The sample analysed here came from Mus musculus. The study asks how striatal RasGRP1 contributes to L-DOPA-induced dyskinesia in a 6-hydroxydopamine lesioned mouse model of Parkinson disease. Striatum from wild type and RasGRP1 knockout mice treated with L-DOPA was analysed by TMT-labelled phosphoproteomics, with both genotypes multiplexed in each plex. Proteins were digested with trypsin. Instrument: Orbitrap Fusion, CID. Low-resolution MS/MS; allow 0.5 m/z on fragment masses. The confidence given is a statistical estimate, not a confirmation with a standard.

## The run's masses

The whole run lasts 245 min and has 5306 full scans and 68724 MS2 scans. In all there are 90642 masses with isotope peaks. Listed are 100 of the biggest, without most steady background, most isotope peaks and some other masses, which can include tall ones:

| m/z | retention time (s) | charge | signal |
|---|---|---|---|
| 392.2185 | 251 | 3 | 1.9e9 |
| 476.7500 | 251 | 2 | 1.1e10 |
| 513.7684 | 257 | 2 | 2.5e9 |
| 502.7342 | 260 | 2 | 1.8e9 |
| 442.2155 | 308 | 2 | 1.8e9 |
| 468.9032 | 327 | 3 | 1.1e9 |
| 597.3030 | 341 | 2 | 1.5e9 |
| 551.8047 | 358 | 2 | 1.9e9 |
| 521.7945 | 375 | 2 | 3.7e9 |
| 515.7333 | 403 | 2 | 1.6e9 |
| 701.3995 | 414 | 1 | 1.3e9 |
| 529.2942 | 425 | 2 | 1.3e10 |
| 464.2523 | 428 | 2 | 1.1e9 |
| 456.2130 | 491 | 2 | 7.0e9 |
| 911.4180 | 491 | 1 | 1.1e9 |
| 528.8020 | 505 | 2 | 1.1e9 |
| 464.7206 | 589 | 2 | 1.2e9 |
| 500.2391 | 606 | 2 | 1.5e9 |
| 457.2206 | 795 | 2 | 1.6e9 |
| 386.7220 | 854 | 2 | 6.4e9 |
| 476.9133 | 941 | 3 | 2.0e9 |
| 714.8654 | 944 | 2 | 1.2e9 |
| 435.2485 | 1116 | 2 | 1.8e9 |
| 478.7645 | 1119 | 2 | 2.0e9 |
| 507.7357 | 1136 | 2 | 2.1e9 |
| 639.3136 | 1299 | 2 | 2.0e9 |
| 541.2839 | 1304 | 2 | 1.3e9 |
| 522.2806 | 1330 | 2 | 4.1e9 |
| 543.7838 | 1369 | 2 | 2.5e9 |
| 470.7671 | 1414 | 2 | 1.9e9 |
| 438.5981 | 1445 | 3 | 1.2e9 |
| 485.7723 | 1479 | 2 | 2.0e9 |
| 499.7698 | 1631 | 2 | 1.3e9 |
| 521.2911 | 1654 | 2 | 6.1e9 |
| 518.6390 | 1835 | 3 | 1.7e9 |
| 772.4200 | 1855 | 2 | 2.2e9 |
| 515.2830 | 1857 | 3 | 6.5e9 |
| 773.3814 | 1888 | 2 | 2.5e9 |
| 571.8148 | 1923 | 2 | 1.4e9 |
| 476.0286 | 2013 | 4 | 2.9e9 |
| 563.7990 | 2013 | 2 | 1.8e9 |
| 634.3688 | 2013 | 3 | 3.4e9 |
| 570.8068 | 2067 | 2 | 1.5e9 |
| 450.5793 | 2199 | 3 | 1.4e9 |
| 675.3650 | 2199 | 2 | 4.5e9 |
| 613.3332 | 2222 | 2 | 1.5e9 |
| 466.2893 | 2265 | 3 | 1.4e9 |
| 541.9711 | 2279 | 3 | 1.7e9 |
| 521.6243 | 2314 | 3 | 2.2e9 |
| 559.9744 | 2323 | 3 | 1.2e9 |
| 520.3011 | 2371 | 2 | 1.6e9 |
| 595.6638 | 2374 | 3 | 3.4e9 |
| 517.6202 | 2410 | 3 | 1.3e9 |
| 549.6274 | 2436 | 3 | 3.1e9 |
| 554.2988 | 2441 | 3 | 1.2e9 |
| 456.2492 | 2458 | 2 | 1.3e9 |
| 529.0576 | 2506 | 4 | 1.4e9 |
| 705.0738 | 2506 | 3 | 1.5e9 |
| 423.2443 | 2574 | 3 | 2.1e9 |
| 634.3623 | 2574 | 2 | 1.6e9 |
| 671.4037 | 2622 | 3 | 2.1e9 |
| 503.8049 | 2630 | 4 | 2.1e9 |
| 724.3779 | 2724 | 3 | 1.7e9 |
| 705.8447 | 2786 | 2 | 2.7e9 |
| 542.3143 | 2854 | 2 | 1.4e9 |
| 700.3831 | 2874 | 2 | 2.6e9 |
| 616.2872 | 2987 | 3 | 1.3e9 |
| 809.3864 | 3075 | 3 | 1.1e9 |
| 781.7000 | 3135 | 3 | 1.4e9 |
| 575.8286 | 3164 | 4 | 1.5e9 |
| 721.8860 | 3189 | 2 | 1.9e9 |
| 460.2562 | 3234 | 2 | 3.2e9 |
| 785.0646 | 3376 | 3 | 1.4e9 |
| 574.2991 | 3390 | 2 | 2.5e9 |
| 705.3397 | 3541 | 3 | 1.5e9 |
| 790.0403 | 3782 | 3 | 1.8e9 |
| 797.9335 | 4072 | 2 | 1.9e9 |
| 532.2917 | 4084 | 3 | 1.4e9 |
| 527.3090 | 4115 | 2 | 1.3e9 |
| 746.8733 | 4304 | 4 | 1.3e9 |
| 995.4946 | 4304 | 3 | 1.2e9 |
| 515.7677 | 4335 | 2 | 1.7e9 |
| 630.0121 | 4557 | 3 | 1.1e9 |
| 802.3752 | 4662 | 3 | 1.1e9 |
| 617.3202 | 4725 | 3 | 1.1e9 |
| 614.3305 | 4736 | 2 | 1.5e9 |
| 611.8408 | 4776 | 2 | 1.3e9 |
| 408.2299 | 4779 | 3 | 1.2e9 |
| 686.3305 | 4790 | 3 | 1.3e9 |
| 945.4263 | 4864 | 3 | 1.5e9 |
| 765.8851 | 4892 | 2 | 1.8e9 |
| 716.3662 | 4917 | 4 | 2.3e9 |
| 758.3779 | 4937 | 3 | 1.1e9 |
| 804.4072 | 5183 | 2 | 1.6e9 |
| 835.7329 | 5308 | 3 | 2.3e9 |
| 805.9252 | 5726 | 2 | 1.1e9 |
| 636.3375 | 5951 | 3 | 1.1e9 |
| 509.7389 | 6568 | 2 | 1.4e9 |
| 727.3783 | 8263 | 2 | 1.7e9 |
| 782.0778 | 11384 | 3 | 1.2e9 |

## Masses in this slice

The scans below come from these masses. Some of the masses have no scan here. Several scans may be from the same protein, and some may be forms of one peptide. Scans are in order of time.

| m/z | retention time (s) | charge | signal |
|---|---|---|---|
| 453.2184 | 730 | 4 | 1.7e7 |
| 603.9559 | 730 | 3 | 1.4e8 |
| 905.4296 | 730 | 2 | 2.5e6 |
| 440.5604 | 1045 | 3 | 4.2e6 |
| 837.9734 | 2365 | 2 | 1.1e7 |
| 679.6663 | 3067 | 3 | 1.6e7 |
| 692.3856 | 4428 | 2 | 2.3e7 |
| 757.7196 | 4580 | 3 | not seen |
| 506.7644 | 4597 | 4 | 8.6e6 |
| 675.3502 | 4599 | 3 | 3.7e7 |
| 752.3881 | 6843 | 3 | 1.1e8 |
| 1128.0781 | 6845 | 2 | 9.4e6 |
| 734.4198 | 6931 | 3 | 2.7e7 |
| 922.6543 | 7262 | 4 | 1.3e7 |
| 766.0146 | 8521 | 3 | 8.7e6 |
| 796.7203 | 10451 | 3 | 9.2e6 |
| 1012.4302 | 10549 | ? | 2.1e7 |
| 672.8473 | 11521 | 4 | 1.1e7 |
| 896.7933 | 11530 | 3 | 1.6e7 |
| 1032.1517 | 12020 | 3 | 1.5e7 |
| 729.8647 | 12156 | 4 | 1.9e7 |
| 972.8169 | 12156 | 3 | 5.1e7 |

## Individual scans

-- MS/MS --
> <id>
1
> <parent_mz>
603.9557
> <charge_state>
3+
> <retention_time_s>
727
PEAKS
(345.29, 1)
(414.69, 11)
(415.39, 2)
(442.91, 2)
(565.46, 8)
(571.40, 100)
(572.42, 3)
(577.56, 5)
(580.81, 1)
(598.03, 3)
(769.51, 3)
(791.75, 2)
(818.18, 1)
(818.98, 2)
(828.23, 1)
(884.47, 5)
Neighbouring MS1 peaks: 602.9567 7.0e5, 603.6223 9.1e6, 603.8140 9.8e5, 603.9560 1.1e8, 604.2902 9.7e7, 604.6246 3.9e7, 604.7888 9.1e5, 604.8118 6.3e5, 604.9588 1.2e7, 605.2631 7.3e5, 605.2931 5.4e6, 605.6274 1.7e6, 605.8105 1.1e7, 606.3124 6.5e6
Peak assignments: b4-H3PO4++ at 414.69 | precursor-H3PO4+++ at 571.40 | precursor-H2O+++ at 598.03 | b11-H3PO4++ at 769.51 | y8 at 884.47
Putative IDs:
  (+229.16)-DK(+229.16)GS(+79.97)PHSEGSDR - probable, 90%
Protein: Glutamate receptor ionotropic, NMDA 2A (Grin2a, P35436)

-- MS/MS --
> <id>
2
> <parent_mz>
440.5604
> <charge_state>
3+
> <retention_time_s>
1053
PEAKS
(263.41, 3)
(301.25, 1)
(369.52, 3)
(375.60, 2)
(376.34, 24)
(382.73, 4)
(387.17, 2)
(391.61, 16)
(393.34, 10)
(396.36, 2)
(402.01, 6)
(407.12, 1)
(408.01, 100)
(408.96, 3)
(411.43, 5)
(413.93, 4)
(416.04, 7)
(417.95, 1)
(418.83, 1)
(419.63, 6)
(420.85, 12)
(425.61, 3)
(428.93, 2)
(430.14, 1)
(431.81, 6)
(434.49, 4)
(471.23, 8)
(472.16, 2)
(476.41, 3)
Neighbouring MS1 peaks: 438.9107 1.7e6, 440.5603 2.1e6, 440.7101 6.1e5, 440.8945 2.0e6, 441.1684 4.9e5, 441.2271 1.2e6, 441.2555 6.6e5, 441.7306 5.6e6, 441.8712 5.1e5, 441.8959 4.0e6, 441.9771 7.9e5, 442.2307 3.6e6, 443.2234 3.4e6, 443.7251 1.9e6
Peak assignments: y6++ at 376.34 | precursor-H3PO4+++ at 408.01 | b3-H3PO4 at 471.23 | b3-H3PO4 13C at 472.16
Putative IDs:
  (+229.16)-ATS(+79.97)PERPPR - likely, 80%
  (+229.16)-AT(+79.97)SPERPPR - unlikely, 15%
Localization is not certain.
Protein: Unconventional myosin-XVIIIa (Myo18a, A0A4Y5WWJ7)

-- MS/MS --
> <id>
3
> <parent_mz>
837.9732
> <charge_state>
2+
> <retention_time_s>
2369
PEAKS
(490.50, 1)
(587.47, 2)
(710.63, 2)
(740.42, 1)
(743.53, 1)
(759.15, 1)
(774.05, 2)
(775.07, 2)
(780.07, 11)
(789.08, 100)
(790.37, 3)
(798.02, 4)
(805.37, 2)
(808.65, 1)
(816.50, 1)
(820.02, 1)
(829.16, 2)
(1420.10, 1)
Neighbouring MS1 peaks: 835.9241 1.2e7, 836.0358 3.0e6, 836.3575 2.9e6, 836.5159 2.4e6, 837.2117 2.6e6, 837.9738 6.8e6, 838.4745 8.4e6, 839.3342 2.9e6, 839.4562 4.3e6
Peak assignments: b1 at 587.47 | b3-H2O at 743.53 | precursor-H3PO4++ at 789.08 | y7-H3PO4 at 816.50
Putative IDs:
  (+229.16)-K(+229.16)SSSS(+79.97)AVGGK(+229.16) - unlikely, 30%
  (+229.16)-K(+229.16)SSS(+79.97)SAVGGK(+229.16) - unlikely, 25%
  (+229.16)-K(+229.16)SS(+79.97)SSAVGGK(+229.16) - unlikely, 20%
  (+229.16)-K(+229.16)S(+79.97)SSSAVGGK(+229.16) - unlikely, 10%
Localization is not certain.
Protein: MAP/microtubule affinity-regulating kinase 3 (Mark3, Q03141)

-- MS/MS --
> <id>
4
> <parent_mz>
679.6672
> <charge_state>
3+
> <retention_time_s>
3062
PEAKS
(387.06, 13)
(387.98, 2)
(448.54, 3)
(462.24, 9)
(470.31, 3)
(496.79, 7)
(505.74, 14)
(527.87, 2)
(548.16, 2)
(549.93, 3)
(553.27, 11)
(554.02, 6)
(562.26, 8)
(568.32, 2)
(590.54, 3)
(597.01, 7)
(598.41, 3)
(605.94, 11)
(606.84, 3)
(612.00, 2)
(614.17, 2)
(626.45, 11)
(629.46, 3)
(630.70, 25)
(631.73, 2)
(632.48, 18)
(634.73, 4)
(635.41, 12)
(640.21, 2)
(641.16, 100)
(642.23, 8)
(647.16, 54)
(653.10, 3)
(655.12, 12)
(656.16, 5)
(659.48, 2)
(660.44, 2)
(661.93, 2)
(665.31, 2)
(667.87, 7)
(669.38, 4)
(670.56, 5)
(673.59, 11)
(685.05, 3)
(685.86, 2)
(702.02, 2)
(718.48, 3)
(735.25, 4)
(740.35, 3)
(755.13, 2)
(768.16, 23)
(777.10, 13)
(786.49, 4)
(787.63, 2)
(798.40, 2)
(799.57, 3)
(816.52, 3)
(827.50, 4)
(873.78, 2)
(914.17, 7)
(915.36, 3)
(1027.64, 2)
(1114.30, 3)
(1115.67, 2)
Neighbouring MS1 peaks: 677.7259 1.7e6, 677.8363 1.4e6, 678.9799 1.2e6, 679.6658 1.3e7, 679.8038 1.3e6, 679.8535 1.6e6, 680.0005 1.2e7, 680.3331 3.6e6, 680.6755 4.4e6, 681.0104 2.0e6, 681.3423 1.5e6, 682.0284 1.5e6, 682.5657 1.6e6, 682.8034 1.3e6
Peak assignments: y3 at 387.06 | y3 13C at 387.98 | b7++ at 462.24 | y4-H3PO4 at 470.31 | b9-H2O++ at 553.27 | b9++ at 562.26 | b4 at 598.41 | b10++ at 605.94 | y11++ at 626.45 | precursor-H3PO4+++ at 647.16 | y5 at 669.38 | b12++ at 685.05 | y6 at 740.35 | b14-H3PO4++ at 777.10 | b6 at 786.49 | b6 13C at 787.63 | y7 at 827.50 | y9 at 1027.64
Putative IDs:
  (+229.16)-TPVASTHSISSATT(+79.97)PDR - confident, 98%
Protein: MAP/microtubule affinity-regulating kinase 3 (Mark3, Q03141)

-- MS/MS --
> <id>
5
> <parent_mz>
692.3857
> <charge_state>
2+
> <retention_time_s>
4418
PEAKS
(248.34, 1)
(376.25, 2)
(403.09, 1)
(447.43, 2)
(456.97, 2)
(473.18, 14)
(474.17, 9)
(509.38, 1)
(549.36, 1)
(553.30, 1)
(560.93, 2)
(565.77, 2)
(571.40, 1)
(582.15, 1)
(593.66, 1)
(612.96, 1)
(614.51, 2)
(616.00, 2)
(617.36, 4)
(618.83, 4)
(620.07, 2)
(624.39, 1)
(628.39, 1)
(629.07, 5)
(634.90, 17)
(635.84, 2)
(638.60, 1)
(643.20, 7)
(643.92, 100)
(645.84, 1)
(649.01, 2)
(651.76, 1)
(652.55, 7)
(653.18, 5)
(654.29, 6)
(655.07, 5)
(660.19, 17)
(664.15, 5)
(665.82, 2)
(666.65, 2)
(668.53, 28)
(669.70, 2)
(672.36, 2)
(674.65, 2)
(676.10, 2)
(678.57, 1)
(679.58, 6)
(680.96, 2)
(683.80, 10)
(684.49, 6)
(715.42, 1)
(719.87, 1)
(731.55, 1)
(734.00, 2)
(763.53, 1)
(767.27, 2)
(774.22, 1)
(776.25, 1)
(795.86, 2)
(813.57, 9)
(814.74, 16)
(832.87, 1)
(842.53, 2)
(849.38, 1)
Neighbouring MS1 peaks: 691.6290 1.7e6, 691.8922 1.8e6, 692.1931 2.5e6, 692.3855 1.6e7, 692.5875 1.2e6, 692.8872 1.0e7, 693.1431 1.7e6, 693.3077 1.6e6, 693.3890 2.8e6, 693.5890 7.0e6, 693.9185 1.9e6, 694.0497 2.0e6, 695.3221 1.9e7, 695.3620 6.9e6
Peak assignments: b3-H3PO4 at 473.18 | y4 at 617.36 | b4 at 668.53 | b4 13C at 669.70 | b5 at 767.27 | y6 at 813.57
Putative IDs:
  (+229.16)-SSS(+79.97)PVGLAK(+229.16) - possible, 55%
  (+229.16)-S(+79.97)SSPVGLAK(+229.16) - unlikely, 25%
  (+229.16)-SS(+79.97)SPVGLAK(+229.16) - unlikely, 15%
Localization is not certain.
Protein: Eukaryotic translation initiation factor 4E transporter (Eif4enif1, Q9EST3)

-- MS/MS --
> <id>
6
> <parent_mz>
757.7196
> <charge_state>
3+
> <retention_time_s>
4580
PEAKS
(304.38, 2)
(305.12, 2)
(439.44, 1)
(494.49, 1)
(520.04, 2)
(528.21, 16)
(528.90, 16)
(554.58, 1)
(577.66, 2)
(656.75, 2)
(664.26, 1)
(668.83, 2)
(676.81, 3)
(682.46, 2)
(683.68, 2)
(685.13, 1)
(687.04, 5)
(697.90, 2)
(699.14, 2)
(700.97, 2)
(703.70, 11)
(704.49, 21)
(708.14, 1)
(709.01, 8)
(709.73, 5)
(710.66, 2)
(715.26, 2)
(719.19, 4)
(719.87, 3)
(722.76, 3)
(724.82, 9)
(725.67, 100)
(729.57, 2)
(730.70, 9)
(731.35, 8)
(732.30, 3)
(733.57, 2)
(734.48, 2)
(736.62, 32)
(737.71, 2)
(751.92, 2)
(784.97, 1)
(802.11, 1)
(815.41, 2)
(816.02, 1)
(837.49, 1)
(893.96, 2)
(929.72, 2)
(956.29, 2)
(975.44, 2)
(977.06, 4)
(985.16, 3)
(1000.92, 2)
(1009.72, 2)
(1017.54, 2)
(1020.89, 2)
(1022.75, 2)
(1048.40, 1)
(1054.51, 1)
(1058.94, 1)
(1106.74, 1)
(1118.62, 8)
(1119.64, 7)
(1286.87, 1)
Peak assignments: y2 at 304.38 | b3 or b6-H3PO4++ at 528.21 | b9-H2O++ or y5 at 709.01 | precursor-H2O+++ at 751.92 | b13-H2O++ at 975.44 | y9 at 1118.62 | y9 13C at 1119.64
Putative IDs:
  (+229.16)-GQLTK(+229.16)S(+79.97)PLAQM(+15.99)EEER - probable, 85%
Protein: Septin-7 (Septin7, O55131)

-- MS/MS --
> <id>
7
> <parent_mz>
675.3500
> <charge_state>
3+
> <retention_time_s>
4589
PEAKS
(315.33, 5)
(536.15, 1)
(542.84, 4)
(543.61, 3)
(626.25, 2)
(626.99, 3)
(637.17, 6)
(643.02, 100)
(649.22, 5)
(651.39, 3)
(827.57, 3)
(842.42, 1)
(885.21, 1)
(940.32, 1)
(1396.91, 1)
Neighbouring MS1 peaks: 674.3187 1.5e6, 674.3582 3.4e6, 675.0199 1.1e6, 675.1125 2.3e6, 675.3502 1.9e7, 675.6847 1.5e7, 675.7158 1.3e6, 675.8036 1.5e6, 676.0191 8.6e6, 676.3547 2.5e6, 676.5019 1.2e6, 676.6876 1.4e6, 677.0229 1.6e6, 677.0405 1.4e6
Peak assignments: y3++ at 315.33 | y7++ at 542.84 | precursor-H3PO4+++ at 643.02 | b9-H3PO4++ at 649.22 | b5-H3PO4 at 842.42 | b5 at 940.32
Putative IDs:
  (+229.16)-QHS(+79.97)YDNILDK(+229.16)PR - probable, 90%
Protein: Glutamate receptor ionotropic, NMDA 2A (Grin2a, P35436)

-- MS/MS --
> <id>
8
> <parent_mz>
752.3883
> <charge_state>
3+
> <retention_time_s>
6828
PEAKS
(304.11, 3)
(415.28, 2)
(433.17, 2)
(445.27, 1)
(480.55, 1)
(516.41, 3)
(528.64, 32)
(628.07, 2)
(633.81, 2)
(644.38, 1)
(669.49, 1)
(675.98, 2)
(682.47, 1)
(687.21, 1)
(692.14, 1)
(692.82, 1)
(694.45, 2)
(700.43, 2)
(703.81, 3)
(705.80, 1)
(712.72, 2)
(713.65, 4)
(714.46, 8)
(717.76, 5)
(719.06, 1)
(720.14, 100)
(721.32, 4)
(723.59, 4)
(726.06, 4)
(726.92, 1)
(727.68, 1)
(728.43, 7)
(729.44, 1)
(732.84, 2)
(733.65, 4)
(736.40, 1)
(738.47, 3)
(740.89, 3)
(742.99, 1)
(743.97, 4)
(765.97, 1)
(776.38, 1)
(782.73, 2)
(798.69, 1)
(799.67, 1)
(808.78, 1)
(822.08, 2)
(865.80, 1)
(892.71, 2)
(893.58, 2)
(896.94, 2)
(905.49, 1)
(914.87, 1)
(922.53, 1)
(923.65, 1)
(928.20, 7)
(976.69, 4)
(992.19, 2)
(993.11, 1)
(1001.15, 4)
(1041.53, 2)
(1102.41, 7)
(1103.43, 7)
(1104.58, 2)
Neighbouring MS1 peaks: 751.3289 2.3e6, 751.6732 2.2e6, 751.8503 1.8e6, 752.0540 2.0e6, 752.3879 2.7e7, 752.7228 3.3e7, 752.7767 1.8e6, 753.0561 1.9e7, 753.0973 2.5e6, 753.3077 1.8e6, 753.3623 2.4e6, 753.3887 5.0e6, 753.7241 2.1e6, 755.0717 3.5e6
Peak assignments: y2 at 304.11 | b6-H3PO4++ at 528.64 | b8-H3PO4++ at 633.81 | precursor-H3PO4+++ at 720.14 | y9 at 1102.41
Putative IDs:
  (+229.16)-GQLTK(+229.16)S(+79.97)PLAQMEEER - probable, 95%
Protein: Septin-7 (Septin7, O55131)

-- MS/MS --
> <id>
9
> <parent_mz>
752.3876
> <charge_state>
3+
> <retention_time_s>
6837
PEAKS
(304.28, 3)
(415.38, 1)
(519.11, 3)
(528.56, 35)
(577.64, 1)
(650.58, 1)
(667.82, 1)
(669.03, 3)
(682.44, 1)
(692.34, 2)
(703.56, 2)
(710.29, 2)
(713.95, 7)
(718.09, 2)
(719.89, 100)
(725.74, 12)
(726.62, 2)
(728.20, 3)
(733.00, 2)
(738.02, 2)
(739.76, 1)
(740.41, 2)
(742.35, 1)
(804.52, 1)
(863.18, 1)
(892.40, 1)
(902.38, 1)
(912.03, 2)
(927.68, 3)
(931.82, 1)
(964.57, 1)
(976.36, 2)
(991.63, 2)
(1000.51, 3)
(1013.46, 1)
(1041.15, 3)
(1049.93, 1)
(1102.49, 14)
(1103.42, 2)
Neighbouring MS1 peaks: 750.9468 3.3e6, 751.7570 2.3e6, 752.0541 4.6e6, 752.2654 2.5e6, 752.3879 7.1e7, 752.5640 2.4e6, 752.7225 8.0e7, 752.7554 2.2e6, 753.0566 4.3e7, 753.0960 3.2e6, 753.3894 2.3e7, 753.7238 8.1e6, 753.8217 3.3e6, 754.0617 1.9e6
Peak assignments: y2 at 304.28 | b3 or b6-H3PO4++ at 528.56 | b9-H3PO4++ at 669.03 | precursor-H3PO4+++ at 719.89 | b10-H3PO4++ at 733.00 | b13-H3PO4++ at 927.68 | b14++ at 1041.15 | y9 at 1102.49 | y9 13C at 1103.42
Putative IDs:
  (+229.16)-GQLTK(+229.16)S(+79.97)PLAQMEEER - probable, 90%
  (+229.16)-GQLT(+79.97)K(+229.16)SPLAQMEEER - unlikely, 5%
Localization is not certain.
Protein: Septin-7 (Septin7, O55131)

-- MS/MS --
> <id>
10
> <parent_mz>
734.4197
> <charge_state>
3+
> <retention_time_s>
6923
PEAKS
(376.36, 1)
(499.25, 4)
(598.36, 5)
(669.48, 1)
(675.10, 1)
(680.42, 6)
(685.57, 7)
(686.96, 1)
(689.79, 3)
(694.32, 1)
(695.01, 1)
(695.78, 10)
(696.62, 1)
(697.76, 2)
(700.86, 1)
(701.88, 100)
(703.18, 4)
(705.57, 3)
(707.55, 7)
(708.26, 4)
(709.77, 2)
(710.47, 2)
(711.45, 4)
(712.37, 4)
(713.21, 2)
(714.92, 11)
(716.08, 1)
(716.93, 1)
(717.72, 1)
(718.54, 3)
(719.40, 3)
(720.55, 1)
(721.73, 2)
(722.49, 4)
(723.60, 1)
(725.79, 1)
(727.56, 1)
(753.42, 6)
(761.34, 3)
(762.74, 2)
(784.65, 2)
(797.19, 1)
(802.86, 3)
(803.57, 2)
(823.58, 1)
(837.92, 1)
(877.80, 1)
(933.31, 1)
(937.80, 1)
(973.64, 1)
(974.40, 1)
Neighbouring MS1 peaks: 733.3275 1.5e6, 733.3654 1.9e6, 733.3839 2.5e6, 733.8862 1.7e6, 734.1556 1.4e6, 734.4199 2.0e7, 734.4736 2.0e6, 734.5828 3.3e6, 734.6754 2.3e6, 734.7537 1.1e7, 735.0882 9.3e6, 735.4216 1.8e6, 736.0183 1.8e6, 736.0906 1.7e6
Peak assignments: b3-H3PO4 at 499.25 | b4-H3PO4 at 598.36 | y6 at 680.42 | y12-H2O++ at 695.78 | precursor-H3PO4+++ at 701.88 | y13++ at 753.42
Putative IDs:
  (+229.16)-SLS(+79.97)VPAAGTAK(+229.16)PPTLPR - possible, 55%
  (+229.16)-S(+79.97)LSVPAAGTAK(+229.16)PPTLPR - unlikely, 30%
Localization is not certain.
Protein: Isoform E of Tuberin (Tsc2, Q61037-6) (or a close relative)

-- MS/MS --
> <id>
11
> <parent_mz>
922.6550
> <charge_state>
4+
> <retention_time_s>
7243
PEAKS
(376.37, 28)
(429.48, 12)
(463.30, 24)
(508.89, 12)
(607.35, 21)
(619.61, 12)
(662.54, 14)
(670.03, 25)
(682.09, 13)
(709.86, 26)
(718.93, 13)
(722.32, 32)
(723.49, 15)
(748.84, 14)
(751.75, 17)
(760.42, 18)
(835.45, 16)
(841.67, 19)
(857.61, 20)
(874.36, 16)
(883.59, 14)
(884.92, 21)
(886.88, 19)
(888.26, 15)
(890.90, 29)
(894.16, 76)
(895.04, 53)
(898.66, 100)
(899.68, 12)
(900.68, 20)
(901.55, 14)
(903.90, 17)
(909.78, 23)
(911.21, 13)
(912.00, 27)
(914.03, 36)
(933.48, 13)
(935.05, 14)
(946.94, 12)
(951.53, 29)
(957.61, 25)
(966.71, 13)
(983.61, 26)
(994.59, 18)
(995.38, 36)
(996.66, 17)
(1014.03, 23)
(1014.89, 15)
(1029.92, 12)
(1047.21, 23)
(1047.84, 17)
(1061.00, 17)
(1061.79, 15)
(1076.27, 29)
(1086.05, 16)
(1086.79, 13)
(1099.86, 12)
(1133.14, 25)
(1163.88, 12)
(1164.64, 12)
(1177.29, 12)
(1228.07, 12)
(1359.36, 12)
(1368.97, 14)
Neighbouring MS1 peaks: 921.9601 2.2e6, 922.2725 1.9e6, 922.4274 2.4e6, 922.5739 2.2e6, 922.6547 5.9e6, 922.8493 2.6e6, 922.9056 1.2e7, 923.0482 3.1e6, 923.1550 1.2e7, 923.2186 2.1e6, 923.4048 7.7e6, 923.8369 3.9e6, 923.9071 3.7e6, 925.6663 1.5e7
Peak assignments: y1 at 376.37 | y2 at 463.30 | y4 at 607.35 | y5 at 722.32 | y5 13C at 723.49 | b14-H2O++ at 883.59 | b7 at 994.59 | b18++ at 1163.88
Putative IDs:
  (+229.16)-STGVSFWTQDSDENEQERQS(+79.97)DTEDGSSK(+229.16) - unlikely, 30%
  (+229.16)-STGVSFWTQDSDENEQERQSDT(+79.97)EDGSSK(+229.16) - unlikely, 15%
  (+229.16)-S(+79.97)TGVSFWTQDSDENEQERQSDTEDGSSK(+229.16) - unlikely, 10%
  (+229.16)-STGVS(+79.97)FWTQDSDENEQERQSDTEDGSSK(+229.16) - unlikely, 10%
Localization is not certain.
Protein: Protein phosphatase 1 regulatory subunit 12A (Ppp1r12a, Q9DBR7), if the peptide is right

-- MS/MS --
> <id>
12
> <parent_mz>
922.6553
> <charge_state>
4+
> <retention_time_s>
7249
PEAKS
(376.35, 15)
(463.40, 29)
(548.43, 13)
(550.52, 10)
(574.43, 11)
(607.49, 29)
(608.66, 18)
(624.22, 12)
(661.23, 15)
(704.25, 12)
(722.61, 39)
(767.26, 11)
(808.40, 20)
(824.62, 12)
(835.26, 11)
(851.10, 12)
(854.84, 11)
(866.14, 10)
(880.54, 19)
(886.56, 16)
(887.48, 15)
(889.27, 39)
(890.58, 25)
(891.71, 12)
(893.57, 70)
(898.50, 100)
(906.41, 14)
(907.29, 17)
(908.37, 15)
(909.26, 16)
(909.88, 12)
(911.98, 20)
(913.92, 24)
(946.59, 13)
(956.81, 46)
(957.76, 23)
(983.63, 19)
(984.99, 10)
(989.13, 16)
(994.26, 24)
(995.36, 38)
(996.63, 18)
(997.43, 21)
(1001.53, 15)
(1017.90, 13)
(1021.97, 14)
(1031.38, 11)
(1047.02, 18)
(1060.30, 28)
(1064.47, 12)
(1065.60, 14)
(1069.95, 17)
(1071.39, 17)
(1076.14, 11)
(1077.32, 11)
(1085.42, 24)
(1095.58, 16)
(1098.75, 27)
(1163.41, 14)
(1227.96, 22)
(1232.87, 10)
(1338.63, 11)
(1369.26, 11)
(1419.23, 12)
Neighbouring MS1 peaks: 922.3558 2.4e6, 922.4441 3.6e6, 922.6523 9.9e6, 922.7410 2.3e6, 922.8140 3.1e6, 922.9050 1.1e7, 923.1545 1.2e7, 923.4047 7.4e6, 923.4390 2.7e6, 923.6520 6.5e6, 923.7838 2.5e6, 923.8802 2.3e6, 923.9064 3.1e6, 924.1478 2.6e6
Peak assignments: y1 at 376.35 | y2 at 463.40 | y3 at 550.52 | b4 at 574.43 | y4 at 607.49 | y5 at 722.61 | b6 at 808.40 | y12++ at 824.62 | precursor-H3PO4++++ at 898.50 | b15++ at 956.81 | b8 at 1095.58 | b19++ at 1227.96 | b10 at 1338.63 | b22++ at 1419.23
Putative IDs:
  (+229.16)-STGVSFWTQDSDENEQERQS(+79.97)DTEDGSSK(+229.16) - likely, 70%
  (+229.16)-STGVSFWTQDSDENEQERQSDT(+79.97)EDGSSK(+229.16) - unlikely, 30%
Localization is not certain.
Protein: Protein phosphatase 1 regulatory subunit 12A (Ppp1r12a, Q9DBR7)

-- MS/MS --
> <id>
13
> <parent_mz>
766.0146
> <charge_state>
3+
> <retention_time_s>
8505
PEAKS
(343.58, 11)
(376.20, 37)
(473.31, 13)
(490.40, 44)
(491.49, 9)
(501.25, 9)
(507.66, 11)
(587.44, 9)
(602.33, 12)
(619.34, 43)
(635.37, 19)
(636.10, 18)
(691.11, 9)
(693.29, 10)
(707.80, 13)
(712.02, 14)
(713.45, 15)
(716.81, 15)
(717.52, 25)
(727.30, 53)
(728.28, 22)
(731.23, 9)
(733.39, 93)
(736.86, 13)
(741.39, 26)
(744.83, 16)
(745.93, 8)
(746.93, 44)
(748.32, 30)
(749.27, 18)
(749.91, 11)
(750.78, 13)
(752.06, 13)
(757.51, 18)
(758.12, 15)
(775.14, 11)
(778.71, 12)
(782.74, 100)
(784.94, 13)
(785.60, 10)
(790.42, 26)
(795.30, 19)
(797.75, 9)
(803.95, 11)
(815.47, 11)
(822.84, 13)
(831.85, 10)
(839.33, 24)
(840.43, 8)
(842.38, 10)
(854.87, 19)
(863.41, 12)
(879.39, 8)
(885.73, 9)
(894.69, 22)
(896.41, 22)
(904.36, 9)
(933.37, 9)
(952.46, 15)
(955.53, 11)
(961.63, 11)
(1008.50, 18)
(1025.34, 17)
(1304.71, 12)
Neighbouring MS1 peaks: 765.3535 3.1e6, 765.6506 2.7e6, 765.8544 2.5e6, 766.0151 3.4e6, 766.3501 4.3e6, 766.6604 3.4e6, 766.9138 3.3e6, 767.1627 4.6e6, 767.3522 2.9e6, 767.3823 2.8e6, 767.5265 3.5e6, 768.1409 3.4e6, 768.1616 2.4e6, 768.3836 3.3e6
Peak assignments: y1 at 376.20 | y2-NH3 at 473.31 | y2 at 490.40 | y2 13C at 491.49 | y3-NH3 at 602.33 | y3 at 619.34 | b3 at 635.37 | precursor-H3PO4+++ at 733.39 | y4 at 748.32 | y4 13C at 749.27 | y10++ at 758.12 | b10++ at 775.14 | y11-H3PO4++ or b4 at 782.74 | b11-H3PO4++ at 790.42 | b11++ at 839.33 | b12-H3PO4++ at 854.87 | b5 at 879.39 | b6 at 1008.50 | b8 at 1304.71
Putative IDs:
  (+229.16)-IYEFPET(+79.97)DDEEENK(+229.16) - confident, 99%
Protein: Septin-7 (Septin7, O55131)

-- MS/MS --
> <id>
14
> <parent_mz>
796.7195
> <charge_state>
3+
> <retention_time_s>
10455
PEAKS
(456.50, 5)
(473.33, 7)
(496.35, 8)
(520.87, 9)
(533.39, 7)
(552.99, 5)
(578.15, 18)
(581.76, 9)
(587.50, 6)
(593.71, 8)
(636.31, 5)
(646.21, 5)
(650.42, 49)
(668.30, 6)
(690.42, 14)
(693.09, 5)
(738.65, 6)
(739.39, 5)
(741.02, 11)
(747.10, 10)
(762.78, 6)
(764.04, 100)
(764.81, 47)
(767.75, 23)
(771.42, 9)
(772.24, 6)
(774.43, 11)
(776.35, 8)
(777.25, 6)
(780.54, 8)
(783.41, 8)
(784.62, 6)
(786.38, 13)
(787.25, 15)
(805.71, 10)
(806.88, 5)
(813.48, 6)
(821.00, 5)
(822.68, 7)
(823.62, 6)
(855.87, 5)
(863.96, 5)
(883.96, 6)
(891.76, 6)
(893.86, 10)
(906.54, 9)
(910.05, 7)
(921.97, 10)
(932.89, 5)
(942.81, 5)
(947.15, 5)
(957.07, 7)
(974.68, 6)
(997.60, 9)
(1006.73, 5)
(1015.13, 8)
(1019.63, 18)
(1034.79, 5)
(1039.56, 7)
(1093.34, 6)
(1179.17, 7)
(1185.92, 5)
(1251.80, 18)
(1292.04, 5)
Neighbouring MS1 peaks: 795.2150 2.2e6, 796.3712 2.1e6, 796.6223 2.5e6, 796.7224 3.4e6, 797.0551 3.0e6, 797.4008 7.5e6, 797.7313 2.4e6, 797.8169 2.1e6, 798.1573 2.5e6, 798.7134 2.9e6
Peak assignments: y4 at 496.35 | y11-H3PO4++ at 636.31 | y6 at 650.42 | b4 at 690.42 | y12-H3PO4++ at 693.09 | b11-H3PO4++ at 739.39 | precursor-H3PO4+++ at 764.04 | y7 at 813.48 | b12-H3PO4++ at 821.00 | b6 or y15++ at 906.54 | b7 at 1019.63 | y9 at 1039.56 | b9-H3PO4 at 1251.80
Putative IDs:
  (+229.16)-SLFLTDLYS(+79.97)PEYPGPSHR - confident, 99%
Protein: Septin-7 (Septin7, O55131)

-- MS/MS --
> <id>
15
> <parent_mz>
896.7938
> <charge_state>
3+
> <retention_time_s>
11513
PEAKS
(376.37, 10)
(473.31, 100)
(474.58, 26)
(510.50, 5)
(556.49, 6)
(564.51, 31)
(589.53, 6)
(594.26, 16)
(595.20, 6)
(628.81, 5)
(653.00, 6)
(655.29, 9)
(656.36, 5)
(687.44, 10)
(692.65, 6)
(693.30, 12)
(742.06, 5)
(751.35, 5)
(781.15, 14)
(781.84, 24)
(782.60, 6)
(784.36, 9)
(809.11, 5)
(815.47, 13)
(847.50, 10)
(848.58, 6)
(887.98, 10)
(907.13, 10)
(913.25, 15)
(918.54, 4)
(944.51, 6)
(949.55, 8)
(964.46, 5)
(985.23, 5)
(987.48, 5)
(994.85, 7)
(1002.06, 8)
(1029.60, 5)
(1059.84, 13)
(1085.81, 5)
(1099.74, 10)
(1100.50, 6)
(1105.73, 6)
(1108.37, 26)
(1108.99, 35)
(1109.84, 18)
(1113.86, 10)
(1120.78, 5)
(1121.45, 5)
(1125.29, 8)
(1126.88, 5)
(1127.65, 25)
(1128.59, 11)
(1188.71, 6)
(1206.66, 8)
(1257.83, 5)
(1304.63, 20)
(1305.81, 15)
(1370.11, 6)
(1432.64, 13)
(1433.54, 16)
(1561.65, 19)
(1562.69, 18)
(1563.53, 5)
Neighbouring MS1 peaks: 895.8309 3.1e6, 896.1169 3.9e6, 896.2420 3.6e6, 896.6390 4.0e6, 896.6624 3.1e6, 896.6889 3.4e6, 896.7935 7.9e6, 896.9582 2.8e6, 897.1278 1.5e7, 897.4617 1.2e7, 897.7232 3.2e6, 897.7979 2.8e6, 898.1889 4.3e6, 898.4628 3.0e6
Peak assignments: y1 at 376.37 | y2 at 473.31 | y8++ at 564.51 | y9++ at 628.81 | b10++ at 653.00 | y4 at 687.44 | y10++ at 693.30 | b13-H3PO4++ at 781.15 | b12++ at 781.84 | y5 at 815.47 | b5 at 847.50 | b5 13C at 848.58 | b6 at 918.54 | b7-H2O at 987.48 | b18-H3PO4++ at 1059.84 | b18-H2O++ at 1099.74 | b18++ at 1108.99 | y8 at 1127.65 | y8 13C at 1128.59 | b10-H3PO4 at 1206.66 | b10 at 1304.63 | b10 13C at 1305.81 | b11 at 1432.64 | b12 at 1561.65 | b12 13C at 1562.69
Putative IDs:
  (+229.16)-GFS(+79.97)FVASSLVQEPSQQDVPK(+229.16) - probable, 90%
Protein: Ribosomal protein S6 kinase alpha-2 (Rps6ka2, Q9WUT3)

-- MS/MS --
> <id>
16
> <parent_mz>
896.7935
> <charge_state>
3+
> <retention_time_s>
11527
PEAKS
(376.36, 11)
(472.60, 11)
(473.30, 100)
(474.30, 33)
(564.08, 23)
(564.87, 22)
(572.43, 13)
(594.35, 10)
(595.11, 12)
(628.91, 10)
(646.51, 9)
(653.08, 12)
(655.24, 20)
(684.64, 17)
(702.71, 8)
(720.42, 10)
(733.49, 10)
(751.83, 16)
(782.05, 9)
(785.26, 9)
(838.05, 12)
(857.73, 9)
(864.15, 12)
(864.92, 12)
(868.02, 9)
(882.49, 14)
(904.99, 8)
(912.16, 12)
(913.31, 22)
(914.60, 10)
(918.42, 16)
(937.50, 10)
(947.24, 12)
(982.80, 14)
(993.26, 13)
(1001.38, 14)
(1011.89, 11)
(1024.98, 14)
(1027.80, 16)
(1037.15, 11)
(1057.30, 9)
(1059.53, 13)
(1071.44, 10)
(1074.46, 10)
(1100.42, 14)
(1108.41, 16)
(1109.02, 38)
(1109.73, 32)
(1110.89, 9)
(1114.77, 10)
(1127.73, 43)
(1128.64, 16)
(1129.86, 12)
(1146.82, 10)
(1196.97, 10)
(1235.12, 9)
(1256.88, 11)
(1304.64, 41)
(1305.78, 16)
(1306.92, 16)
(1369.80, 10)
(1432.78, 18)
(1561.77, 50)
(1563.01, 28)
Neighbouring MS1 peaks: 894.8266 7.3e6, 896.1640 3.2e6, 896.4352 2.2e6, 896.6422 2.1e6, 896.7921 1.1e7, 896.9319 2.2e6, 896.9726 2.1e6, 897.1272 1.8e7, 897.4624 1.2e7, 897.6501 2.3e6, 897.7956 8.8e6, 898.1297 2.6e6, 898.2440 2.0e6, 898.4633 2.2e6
The same precursor as scan 15 and at about the same time. Recurring here: scan 15's b10++, b11, b12, b18++, y1, y2, y8 and y9++.
Peak assignments: y1 at 376.36 | y2 at 473.30 | y2 13C at 474.30 | y3 at 572.43 | y9++ at 628.91 | b10++ at 653.08 | precursor-H3PO4+++ at 864.15 | b6 at 918.42 | b15++ at 937.50 | b8-H2O at 1074.46 | b18++ at 1109.02 | y8 at 1127.73 | y8 13C at 1128.64 | b10 at 1304.64 | b10 13C at 1305.78 | b11 at 1432.78 | b12 at 1561.77
Putative IDs:
  (+229.16)-GFS(+79.97)FVASSLVQEPSQQDVPK(+229.16) - possible, 50%
  (+229.16)-GFSFVASS(+79.97)LVQEPSQQDVPK(+229.16) - unlikely, 20%
  (+229.16)-GFSFVAS(+79.97)SLVQEPSQQDVPK(+229.16) - unlikely, 15%
Localization is not certain.
Protein: Ribosomal protein S6 kinase alpha-2 (Rps6ka2, Q9WUT3)

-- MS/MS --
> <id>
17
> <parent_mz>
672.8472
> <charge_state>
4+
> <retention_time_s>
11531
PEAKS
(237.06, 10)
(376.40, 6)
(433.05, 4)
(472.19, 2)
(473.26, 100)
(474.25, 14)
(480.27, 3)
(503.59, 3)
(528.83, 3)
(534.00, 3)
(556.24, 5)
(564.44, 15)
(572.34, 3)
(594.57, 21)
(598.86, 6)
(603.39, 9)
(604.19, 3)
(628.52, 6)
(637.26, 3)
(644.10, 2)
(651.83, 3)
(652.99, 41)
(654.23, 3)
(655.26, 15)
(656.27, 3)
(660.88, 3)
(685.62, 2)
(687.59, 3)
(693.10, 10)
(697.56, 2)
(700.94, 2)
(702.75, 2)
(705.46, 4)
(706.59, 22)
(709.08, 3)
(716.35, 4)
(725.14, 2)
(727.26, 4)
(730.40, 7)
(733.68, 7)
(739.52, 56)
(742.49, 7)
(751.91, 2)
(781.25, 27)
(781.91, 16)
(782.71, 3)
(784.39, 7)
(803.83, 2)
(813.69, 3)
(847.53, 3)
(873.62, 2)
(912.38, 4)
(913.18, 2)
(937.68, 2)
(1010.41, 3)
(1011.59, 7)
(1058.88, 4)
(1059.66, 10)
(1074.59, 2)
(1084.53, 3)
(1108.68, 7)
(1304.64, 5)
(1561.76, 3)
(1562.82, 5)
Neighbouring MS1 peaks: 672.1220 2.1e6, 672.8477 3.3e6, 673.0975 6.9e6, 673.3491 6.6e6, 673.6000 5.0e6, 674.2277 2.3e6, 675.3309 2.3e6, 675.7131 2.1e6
Peak assignments: y2++ at 237.06 | y1 at 376.40 | y2 at 473.26 | y2 13C at 474.25 | y8++ at 564.44 | y3 at 572.34 | b9++ at 603.39 | b10++ at 652.99 | y4 at 687.59 | y10++ at 693.10 | b4-H2O at 730.40 | y11++ at 742.49 | b13-H3PO4++ or b12++ at 781.25 | b5 at 847.53 | b14++ at 873.62 | b15++ at 937.68 | b18-H3PO4++ at 1059.66 | b10 at 1304.64 | b12 at 1561.76
Putative IDs:
  (+229.16)-GFS(+79.97)FVASSLVQEPSQQDVPK(+229.16) - unlikely, 35%
  (+229.16)-GFSFVAS(+79.97)SLVQEPSQQDVPK(+229.16) - unlikely, 30%
  (+229.16)-GFSFVASS(+79.97)LVQEPSQQDVPK(+229.16) - unlikely, 30%
Localization is not certain.
Protein: Ribosomal protein S6 kinase alpha-2 (Rps6ka2, Q9WUT3)

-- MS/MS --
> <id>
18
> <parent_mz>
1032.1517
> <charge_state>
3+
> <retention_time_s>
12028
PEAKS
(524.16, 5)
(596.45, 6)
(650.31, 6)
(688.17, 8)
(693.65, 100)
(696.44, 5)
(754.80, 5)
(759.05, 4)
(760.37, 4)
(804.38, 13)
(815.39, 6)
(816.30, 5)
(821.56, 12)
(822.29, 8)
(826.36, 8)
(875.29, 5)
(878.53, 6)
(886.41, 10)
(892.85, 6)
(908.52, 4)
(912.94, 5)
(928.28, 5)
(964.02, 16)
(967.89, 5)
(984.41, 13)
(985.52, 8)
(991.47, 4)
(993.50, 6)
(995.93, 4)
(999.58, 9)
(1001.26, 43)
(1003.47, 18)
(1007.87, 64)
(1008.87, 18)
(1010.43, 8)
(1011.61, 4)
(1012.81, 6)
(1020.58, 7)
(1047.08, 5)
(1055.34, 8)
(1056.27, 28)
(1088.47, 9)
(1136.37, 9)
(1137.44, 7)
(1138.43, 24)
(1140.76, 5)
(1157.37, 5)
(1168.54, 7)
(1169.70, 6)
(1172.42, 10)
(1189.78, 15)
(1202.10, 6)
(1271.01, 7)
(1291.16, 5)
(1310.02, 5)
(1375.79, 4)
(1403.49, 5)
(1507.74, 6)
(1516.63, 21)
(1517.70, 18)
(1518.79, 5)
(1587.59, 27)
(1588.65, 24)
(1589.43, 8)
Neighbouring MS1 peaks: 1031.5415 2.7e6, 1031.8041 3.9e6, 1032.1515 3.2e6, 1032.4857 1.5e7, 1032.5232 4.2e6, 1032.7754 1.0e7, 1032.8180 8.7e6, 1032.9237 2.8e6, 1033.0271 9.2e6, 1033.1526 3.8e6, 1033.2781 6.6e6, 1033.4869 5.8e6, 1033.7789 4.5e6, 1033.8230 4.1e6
Peak assignments: y7 at 760.37 | b5 at 821.56 | y17++ at 822.29 | precursor-H3PO4+++ at 999.58 | y9 at 1003.47 | b12 at 1507.74
Putative IDs:
  (+229.16)-S(+79.97)PEPTLTMNGLGAASAEGPNEEAQGLSR isolated at M+1 - unlikely, 35%
  (+229.16)-SPEPT(+79.97)LTMNGLGAASAEGPNEEAQGLSR isolated at M+1 - unlikely, 10%
Localization is not certain.
Protein: Unconventional myosin-XVIIIa (Myo18a, A0A4Y5WWJ7), if the peptide is right

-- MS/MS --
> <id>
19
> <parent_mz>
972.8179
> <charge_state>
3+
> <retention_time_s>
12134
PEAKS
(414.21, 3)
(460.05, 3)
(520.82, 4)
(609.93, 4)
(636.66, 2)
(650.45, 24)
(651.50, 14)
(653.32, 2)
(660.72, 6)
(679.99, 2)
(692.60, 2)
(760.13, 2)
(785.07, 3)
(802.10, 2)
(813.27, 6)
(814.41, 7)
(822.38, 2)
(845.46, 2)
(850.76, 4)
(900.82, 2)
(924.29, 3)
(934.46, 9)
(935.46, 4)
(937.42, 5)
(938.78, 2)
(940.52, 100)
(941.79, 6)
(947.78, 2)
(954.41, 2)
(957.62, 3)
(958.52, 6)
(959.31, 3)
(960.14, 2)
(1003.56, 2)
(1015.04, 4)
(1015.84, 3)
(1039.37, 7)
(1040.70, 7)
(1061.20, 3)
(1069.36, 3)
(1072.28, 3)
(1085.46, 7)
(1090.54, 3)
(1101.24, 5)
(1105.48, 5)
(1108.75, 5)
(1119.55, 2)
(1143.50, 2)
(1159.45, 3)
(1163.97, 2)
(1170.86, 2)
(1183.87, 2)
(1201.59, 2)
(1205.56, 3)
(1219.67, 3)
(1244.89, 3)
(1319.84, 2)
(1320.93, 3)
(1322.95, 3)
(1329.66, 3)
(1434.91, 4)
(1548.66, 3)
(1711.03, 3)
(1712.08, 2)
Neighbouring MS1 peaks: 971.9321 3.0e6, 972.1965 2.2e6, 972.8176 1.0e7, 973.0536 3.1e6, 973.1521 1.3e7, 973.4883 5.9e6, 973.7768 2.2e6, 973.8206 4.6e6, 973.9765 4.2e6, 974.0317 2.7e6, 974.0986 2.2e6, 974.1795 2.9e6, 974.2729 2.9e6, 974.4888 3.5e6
Against scan 14, this peptide measures about 528.30 Da heavier. Recurring here: scan 14's y6, y7 and y9.
Peak assignments: y6 at 650.45 | y7 at 813.27 | b6 at 845.46 | y8-H2O at 924.29 | precursor-H3PO4+++ at 940.52 | b7 at 958.52 | b16-H3PO4++ at 1003.56 | y9 at 1039.37 | b8 at 1105.48 | b10 at 1319.84 | b11 at 1434.91 | b13 at 1711.03 | b13 13C at 1712.08
Putative IDs:
  (+229.16)-STLINSLFLTDLYS(+79.97)PEYPGPSHR - confident, 99%
Protein: Septin-7 (Septin7, O55131)

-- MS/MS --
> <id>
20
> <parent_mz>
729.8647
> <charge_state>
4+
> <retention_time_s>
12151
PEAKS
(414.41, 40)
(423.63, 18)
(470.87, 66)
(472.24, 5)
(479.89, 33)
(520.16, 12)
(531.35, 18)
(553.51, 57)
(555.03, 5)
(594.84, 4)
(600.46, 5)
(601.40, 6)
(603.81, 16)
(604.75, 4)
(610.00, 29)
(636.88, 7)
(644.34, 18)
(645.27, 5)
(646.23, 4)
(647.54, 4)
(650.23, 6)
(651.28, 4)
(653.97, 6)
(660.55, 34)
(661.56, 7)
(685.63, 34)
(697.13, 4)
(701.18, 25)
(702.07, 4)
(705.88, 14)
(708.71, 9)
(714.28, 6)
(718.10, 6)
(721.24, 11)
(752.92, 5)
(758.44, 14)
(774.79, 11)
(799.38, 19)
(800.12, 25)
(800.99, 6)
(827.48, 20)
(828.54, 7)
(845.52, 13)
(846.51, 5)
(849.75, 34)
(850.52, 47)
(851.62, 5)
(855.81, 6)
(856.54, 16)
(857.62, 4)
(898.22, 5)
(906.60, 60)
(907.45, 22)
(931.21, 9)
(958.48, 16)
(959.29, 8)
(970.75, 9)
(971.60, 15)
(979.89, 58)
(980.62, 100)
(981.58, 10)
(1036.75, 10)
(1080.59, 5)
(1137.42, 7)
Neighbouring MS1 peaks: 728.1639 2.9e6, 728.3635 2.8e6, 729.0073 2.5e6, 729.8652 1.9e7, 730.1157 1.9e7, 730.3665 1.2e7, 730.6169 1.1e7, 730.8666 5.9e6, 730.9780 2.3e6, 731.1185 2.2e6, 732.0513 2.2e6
The same neutral mass as scan 19, in a different charge state and at about the same time. Recurring here: scan 19's b6, b7 and y6.
Peak assignments: b7++ at 479.89 | y9++ at 520.16 | b3 at 531.35 | y5 or b8++ at 553.51 | y10++ at 603.81 | b9++ at 610.00 | b4 at 644.34 | b4 13C at 645.27 | y6 at 650.23 | b10++ at 660.55 | y11++ at 685.63 | b11++ at 718.10 | b5 at 758.44 | b12++ at 774.79 | y13++ at 799.38 | b6-H2O at 827.48 | b6 at 845.52 | b6 13C at 846.51 | y14++ at 849.75 | y15++ at 906.60 | b7 at 958.48 | b7 13C at 959.29 | y16++ at 979.89 | y17++ at 1036.75
Putative IDs:
  (+229.16)-STLINSLFLTDLYS(+79.97)PEYPGPSHR - probable, 90%
Protein: Septin-7 (Septin7, O55131)

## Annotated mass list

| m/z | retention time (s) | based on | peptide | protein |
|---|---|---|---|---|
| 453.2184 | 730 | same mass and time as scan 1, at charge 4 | (+229.16)-DK(+229.16)GS(+79.97)PHSEGSDR | Grin2a |
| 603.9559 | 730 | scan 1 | (+229.16)-DK(+229.16)GS(+79.97)PHSEGSDR | Grin2a |
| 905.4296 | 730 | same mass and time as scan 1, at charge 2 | (+229.16)-DK(+229.16)GS(+79.97)PHSEGSDR | Grin2a |
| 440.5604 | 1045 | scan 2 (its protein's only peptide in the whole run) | (+229.16)-ATS(+79.97)PERPPR (site uncertain) | Myo18a (rests on one peptide) |
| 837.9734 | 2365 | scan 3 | (+229.16)-K(+229.16)SSSS(+79.97)AVGGK(+229.16) (site uncertain) | Mark3 |
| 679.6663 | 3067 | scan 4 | (+229.16)-TPVASTHSISSATT(+79.97)PDR | Mark3 |
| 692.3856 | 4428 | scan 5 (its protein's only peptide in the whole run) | (+229.16)-SSS(+79.97)PVGLAK(+229.16) (site uncertain) | Eif4enif1 (rests on one peptide) |
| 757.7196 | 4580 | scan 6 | (+229.16)-GQLTK(+229.16)S(+79.97)PLAQM(+15.99)EEER | Septin7 |
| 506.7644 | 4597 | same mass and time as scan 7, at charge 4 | (+229.16)-QHS(+79.97)YDNILDK(+229.16)PR | Grin2a |
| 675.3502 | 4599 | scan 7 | (+229.16)-QHS(+79.97)YDNILDK(+229.16)PR | Grin2a |
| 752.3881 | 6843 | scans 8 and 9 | (+229.16)-GQLTK(+229.16)S(+79.97)PLAQMEEER | Septin7 |
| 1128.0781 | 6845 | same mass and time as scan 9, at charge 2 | (+229.16)-GQLTK(+229.16)S(+79.97)PLAQMEEER (site uncertain) | Septin7 |
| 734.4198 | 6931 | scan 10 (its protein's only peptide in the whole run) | (+229.16)-SLS(+79.97)VPAAGTAK(+229.16)PPTLPR (site uncertain) | Tsc2 (or a close relative) (rests on one peptide) |
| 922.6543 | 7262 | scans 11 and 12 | (+229.16)-STGVSFWTQDSDENEQERQS(+79.97)DTEDGSSK(+229.16) (site uncertain) | Ppp1r12a |
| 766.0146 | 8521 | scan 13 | (+229.16)-IYEFPET(+79.97)DDEEENK(+229.16) | Septin7 |
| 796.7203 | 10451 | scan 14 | (+229.16)-SLFLTDLYS(+79.97)PEYPGPSHR | Septin7 |
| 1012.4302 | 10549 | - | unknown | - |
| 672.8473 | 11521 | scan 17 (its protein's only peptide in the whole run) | (+229.16)-GFS(+79.97)FVASSLVQEPSQQDVPK(+229.16) (site uncertain) | Rps6ka2 (rests on one peptide) |
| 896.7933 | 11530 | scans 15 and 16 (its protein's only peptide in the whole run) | (+229.16)-GFS(+79.97)FVASSLVQEPSQQDVPK(+229.16) | Rps6ka2 (rests on one peptide) |
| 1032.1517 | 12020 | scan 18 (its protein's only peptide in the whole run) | (+229.16)-S(+79.97)PEPTLTMNGLGAASAEGPNEEAQGLSR isolated at M+1 (only a guess) | Myo18a, if the peptide is right (rests on one peptide) |
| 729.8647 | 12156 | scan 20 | (+229.16)-STLINSLFLTDLYS(+79.97)PEYPGPSHR | Septin7 |
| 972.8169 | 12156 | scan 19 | (+229.16)-STLINSLFLTDLYS(+79.97)PEYPGPSHR | Septin7 |

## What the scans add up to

- Scans 1 and 7: 2 peptides of Glutamate receptor ionotropic, NMDA 2A (Grin2a, P35436). These scans cover residues 1195-1206 and 1289-1300 of its 1464 residues.
- Scans 3 and 4: 2 peptides of MAP/microtubule affinity-regulating kinase 3 (Mark3, Q03141). These scans cover residues 454-463 and 536-552 of its 753 residues.
- Scans 6, 8, 9, 13, 14, 19 and 20: 4 peptides of Septin-7 (Septin7, O55131). These scans cover residues 63-85, 221-234 and 328-342 of its 436 residues.